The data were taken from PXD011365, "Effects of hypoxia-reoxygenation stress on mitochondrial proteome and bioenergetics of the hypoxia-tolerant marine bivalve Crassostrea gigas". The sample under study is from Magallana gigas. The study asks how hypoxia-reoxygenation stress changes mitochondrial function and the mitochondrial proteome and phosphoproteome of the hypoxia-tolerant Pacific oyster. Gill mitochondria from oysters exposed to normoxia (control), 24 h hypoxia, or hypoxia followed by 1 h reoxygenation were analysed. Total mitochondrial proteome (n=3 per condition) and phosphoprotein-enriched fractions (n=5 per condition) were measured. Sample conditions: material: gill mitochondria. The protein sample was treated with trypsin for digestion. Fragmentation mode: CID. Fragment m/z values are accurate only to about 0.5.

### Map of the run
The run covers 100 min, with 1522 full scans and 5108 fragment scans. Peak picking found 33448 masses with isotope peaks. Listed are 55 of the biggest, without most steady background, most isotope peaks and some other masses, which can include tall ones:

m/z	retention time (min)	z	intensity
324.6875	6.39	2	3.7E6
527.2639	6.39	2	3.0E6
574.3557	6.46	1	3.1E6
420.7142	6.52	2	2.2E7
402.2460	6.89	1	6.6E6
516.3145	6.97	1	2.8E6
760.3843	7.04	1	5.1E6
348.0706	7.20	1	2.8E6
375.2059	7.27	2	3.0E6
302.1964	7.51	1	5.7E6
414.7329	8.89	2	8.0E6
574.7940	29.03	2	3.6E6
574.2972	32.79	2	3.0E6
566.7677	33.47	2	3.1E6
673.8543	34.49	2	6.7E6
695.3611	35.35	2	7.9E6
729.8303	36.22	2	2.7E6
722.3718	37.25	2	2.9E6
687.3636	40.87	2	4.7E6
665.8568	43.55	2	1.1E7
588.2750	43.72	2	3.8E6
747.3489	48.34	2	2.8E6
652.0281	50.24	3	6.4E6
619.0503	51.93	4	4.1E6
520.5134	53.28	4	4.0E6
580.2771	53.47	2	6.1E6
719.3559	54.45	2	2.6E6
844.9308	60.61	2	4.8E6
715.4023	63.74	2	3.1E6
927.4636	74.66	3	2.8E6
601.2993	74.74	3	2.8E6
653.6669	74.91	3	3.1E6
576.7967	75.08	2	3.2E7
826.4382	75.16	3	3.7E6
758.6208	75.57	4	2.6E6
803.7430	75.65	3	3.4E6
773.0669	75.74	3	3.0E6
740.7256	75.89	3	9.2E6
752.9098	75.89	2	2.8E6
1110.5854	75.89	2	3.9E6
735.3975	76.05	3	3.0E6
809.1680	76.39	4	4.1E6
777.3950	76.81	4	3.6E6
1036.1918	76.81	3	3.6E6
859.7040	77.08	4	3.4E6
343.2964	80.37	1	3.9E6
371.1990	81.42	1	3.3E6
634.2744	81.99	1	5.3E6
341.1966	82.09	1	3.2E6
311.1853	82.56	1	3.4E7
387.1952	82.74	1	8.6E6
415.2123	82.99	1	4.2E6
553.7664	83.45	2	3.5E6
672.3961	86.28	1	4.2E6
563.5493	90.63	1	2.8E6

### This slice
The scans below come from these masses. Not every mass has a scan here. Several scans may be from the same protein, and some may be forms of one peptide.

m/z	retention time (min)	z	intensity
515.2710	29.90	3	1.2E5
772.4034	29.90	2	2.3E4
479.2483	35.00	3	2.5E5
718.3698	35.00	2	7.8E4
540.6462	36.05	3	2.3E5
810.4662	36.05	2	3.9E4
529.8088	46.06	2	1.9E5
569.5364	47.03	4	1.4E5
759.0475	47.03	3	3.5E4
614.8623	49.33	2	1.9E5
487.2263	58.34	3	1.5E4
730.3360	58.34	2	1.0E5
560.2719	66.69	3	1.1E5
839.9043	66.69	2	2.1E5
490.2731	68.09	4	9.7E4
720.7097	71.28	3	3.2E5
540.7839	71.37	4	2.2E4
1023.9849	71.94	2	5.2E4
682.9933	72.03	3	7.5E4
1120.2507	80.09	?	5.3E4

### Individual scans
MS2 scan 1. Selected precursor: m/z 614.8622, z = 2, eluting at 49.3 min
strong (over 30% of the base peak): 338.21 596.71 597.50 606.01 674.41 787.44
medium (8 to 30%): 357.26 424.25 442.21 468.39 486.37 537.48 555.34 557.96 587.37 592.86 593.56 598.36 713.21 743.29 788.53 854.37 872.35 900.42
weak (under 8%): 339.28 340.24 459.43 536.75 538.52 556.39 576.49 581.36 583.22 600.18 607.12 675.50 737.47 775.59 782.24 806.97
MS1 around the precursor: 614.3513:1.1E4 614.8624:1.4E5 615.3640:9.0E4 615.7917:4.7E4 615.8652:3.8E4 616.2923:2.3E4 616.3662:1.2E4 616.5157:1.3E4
Best candidate: VGATLLSTEPLK
P(correct): 0.99
Source protein: Dynein heavy chain 5, axonemal (CGI_10010994, K1QHI6, Magallana gigas)
Peaks accounted for:
p-18^2+ 606.01
y6 674.41
y7 787.44
b6 555.34
y5 587.37
y7 isotope 788.53
y4 486.37
y3 357.26
y8 900.42
b5-18 424.25
b8 743.29
b9 872.35
b9-18 854.37
b5 442.21
y6 isotope 675.50
y10^2+ 536.75
b6 isotope 556.39

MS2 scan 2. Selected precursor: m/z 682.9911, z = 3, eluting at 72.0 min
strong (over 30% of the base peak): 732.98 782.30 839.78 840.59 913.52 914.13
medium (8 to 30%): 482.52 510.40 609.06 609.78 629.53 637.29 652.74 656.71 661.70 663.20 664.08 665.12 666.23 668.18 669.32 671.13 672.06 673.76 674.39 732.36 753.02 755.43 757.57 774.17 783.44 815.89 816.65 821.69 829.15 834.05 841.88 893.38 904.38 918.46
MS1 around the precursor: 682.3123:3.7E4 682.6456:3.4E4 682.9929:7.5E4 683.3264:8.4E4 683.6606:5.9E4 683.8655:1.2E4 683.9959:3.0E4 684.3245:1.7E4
Best candidate: QVVNDWSAQDFQFTSFK
P(correct): 0.90
Source protein: Dynein heavy chain 5, axonemal (CGI_10010994, K1QHI6, Magallana gigas)
Peaks accounted for:
b14^2+ 834.05
y6 757.57
y7 904.38
y10^2+ 609.78
y5 629.53
y8^2+ 510.40

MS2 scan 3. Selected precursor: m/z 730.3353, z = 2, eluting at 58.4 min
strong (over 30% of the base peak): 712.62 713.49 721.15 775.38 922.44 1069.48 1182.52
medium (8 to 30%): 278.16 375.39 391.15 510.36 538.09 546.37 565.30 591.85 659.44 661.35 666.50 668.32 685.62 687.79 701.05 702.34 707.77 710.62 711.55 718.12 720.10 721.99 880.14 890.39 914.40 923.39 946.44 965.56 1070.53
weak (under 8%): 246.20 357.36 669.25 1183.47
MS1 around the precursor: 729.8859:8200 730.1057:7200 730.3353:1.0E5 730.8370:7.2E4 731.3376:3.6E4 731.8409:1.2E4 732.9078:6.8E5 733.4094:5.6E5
Best candidate: YNIFFNDGNAER
P(correct): 0.99
Source protein: Dynein heavy chain 5, axonemal (CGI_10010994, K1QHI6, Magallana gigas)
Peaks accounted for:
y9 1069.48
y8 922.44
y7 775.38
p-18^2+ 721.15
y10 1182.52
y5 546.37
b2 278.16
y6 661.35
b5-17 668.32
y9 isotope 1070.53
b3 391.15
y3 375.39
y10^2+ 591.85
y8 isotope 923.39
b7 914.40
a4 510.36
b5-17 isotope 669.25
y10 isotope 1183.47
y3-18 357.36

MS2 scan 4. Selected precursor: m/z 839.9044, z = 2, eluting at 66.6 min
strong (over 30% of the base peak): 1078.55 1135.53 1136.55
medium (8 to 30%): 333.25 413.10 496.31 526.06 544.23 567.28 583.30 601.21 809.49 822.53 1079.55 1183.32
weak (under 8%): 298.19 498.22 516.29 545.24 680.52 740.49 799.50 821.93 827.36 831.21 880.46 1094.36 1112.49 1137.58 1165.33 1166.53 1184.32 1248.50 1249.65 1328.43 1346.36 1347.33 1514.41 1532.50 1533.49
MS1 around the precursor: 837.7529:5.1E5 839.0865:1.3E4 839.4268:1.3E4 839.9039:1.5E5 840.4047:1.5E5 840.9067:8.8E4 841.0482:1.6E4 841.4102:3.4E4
Best candidate: EADDIGPTAELAYWK
P(correct): 0.99
Source protein: Dynein heavy chain 5, axonemal (CGI_10010994, K1QHI6, Magallana gigas)
Peaks accounted for:
y10 1135.53
y10 isotope 1136.55
y9 1078.55
y9 isotope 1079.55
b5 544.23
y3 496.31
b4-18 413.10
b5-18 526.06
b6 601.21
y6 809.49
b6-18 583.30
b12 1183.32
y4 567.28
y2 333.25
y5 680.52
y11 1248.50
a5 516.29
b12-18 1165.33
b13-18 1328.43
b11 1112.49
y7 880.46
y11 isotope 1249.65
b8 799.50
b5 isotope 545.24
b12 isotope 1184.32
b11-18 1094.36
b3-18 298.19

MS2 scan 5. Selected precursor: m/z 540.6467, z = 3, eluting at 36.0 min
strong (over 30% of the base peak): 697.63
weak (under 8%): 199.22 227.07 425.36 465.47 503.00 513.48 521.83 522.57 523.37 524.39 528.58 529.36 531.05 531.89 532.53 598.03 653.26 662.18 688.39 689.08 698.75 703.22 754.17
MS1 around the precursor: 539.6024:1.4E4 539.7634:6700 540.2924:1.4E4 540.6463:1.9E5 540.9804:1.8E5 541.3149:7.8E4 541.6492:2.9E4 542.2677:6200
Best candidate: LIAQSQQVQNHLLK
P(correct): 0.90
Source protein: Dynein heavy chain 5, axonemal (CGI_10010994, K1QHI6, Magallana gigas)
Peaks accounted for:
y12^2+ 697.63
y11^2+ 662.18
y10^2+ 598.03
b2 227.07
y13^2+ 754.17
a2 199.22
y12-18^2+ 688.39

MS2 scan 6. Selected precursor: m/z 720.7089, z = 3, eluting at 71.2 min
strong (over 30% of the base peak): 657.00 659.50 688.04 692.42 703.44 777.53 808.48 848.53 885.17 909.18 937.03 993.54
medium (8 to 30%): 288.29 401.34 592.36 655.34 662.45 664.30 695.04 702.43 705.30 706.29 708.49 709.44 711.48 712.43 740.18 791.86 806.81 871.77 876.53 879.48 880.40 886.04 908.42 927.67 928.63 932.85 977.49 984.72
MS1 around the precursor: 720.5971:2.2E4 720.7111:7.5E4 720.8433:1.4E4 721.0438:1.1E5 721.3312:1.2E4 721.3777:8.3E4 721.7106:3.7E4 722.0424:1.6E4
Best candidate: IAQITGHTFDVEADNFLLR
P(correct): 0.90
Source protein: Dynein heavy chain 5, axonemal (CGI_10010994, K1QHI6, Magallana gigas)
Peaks accounted for:
b17^2+ 937.03
b12^2+ 657.00
b18^2+ 993.54
b13^2+ 692.42
y17^3+ 659.50
y7 848.53
y6 777.53
b7-18 703.44
y8 977.49
b16^2+ 880.40
b18-18^2+ 984.72
y2 288.29
b11^2+ 592.36
y5 662.45
b15^2+ 806.81
y3 401.34

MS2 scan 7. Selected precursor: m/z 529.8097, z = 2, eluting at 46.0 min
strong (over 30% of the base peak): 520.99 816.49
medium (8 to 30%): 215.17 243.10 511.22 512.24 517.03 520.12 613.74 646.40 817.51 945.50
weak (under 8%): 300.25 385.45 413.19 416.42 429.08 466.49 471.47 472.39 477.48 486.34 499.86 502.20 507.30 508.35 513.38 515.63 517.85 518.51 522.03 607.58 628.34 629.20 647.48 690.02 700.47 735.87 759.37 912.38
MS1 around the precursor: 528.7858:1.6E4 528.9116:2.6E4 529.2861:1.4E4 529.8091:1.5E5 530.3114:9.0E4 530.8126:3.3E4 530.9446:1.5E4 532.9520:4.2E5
Best candidate: IEGIDTIAVK
P(correct): 0.99
Source protein: Dynein heavy chain 5, axonemal (CGI_10010994, K1QHI6, Magallana gigas)
Peaks accounted for:
y8 816.49
p-18^2+ 520.99
b2 243.10
y6 646.40
y8 isotope 817.51
b5-17 511.22
a2 215.17
y9 945.50
b6 629.20
y6-18 628.34
b4 413.19
y6 isotope 647.48
b9 912.38
y7 759.37

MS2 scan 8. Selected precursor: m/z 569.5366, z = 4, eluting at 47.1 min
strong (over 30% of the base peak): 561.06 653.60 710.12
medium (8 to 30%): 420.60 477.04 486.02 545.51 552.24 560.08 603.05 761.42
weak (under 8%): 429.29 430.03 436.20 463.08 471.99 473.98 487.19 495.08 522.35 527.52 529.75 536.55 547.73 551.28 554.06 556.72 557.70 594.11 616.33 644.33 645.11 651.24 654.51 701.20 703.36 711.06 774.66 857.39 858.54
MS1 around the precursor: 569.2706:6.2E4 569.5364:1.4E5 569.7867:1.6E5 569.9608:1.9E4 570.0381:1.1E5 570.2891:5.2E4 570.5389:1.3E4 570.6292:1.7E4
Best candidate: WKELDGQITDTANEAKDNVK
P(correct): 0.90
Source protein: Dynein heavy chain 5, axonemal (CGI_10010994, K1QHI6, Magallana gigas)
Peaks accounted for:
y12^2+ 653.60
y13^2+ 710.12
y11^2+ 603.05
b8^2+ 486.02
y10^2+ 545.51
b7 857.39
b7 isotope 858.54

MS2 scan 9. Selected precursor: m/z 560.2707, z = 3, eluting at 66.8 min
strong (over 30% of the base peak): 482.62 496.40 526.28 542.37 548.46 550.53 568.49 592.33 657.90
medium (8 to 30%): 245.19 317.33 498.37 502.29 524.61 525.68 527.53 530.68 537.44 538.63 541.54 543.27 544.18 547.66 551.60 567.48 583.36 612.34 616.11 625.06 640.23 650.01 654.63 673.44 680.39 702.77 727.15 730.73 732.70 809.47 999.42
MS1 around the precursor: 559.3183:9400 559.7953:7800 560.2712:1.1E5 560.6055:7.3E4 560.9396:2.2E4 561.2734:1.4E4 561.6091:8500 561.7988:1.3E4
The same neutral mass as scan 4, at another charge and at about the same time. The peaks in common include scan 4's b5, y3, y4, y5 and y6.
Best candidate: EADDIGPTAELAYWK
P(correct): 0.90
Source protein: Dynein heavy chain 5, axonemal (CGI_10010994, K1QHI6, Magallana gigas)
Peaks accounted for:
y10^2+ 568.49
b5-18 526.28
y3 496.40
b12^2+ 592.33
y11^2+ 625.06
b5 544.18
y6 809.47
b6-18 or b12-18^2+ 583.36
b10 999.42
y5 680.39
y4 567.48

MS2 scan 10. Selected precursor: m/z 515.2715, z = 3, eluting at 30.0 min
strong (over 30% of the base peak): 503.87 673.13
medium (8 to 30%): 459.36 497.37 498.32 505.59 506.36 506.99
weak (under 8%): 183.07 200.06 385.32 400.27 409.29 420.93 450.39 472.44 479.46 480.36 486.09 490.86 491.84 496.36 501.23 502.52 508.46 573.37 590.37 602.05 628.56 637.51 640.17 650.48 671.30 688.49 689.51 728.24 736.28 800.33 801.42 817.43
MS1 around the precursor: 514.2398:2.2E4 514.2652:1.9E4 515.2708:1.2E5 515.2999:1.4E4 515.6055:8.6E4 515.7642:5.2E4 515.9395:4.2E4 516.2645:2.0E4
Best candidate: AQAQLDEKEAELAK
P(correct): 0.90
Source protein: a variant or close relative of Dynein heavy chain 5, axonemal (CGI_10010994, K1QHI6, Magallana gigas)
Peaks accounted for:
y12^2+ 673.13
b9^2+ 506.99
y8^2+ 459.36
y11^2+ 637.51
y10^2+ 573.37
b2-17 183.07

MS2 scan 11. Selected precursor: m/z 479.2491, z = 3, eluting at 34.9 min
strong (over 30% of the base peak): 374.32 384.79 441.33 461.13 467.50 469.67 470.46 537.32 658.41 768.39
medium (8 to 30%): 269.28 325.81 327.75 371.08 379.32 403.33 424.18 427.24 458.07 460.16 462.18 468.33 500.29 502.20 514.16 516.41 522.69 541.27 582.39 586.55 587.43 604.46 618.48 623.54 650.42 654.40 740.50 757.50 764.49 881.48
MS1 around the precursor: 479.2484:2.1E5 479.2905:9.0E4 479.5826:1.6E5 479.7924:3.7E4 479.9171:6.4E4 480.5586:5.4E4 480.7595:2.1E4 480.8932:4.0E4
Best candidate: EASDRLNIYQAR
P(correct): 0.99
Source protein: Dynein heavy chain 5, axonemal (CGI_10010994, K1QHI6, Magallana gigas)
Peaks accounted for:
b8-18^2+ 441.33
y4 537.32
y3 374.32
b7-18^2+ 384.79
y5 650.42
b8-18 881.48
y4^2+ 269.28
y10^2+ 618.48
b4 403.33
y5^2+ 325.81
y6 764.49
b6-18^2+ 327.75
b5-18 541.27

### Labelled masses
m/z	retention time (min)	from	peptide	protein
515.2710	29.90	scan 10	AQAQLDEKEAELAK	a variant or close relative of Dynein heavy chain 5, axonemal (K1QHI6)
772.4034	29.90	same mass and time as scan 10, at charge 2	AQAQLDEKEAELAK	a variant or close relative of Dynein heavy chain 5, axonemal (K1QHI6)
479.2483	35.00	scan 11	EASDRLNIYQAR	Dynein heavy chain 5, axonemal (K1QHI6)
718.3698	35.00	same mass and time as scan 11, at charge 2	EASDRLNIYQAR	Dynein heavy chain 5, axonemal (K1QHI6)
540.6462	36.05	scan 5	LIAQSQQVQNHLLK	Dynein heavy chain 5, axonemal (K1QHI6)
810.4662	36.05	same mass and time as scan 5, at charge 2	LIAQSQQVQNHLLK	Dynein heavy chain 5, axonemal (K1QHI6)
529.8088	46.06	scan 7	IEGIDTIAVK	Dynein heavy chain 5, axonemal (K1QHI6)
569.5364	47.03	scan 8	WKELDGQITDTANEAKDNVK	Dynein heavy chain 5, axonemal (K1QHI6)
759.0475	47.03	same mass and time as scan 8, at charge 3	WKELDGQITDTANEAKDNVK	Dynein heavy chain 5, axonemal (K1QHI6)
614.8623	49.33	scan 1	VGATLLSTEPLK	Dynein heavy chain 5, axonemal (K1QHI6)
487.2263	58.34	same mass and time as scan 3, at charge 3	YNIFFNDGNAER	Dynein heavy chain 5, axonemal (K1QHI6)
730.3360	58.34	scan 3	YNIFFNDGNAER	Dynein heavy chain 5, axonemal (K1QHI6)
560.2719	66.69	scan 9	EADDIGPTAELAYWK	Dynein heavy chain 5, axonemal (K1QHI6)
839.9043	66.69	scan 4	EADDIGPTAELAYWK	Dynein heavy chain 5, axonemal (K1QHI6)
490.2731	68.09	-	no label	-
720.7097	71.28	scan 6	IAQITGHTFDVEADNFLLR	Dynein heavy chain 5, axonemal (K1QHI6)
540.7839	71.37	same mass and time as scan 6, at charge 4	IAQITGHTFDVEADNFLLR	Dynein heavy chain 5, axonemal (K1QHI6)
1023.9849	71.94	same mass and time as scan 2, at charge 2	QVVNDWSAQDFQFTSFK	Dynein heavy chain 5, axonemal (K1QHI6)
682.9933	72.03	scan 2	QVVNDWSAQDFQFTSFK	Dynein heavy chain 5, axonemal (K1QHI6)
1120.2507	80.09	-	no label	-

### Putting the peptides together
- Scans 1, 2, 3, 4, 5, 6, 7, 8, 9, 10 and 11: 10 peptides of Dynein heavy chain 5, axonemal (CGI_10010994, K1QHI6, Magallana gigas) or of its close relatives.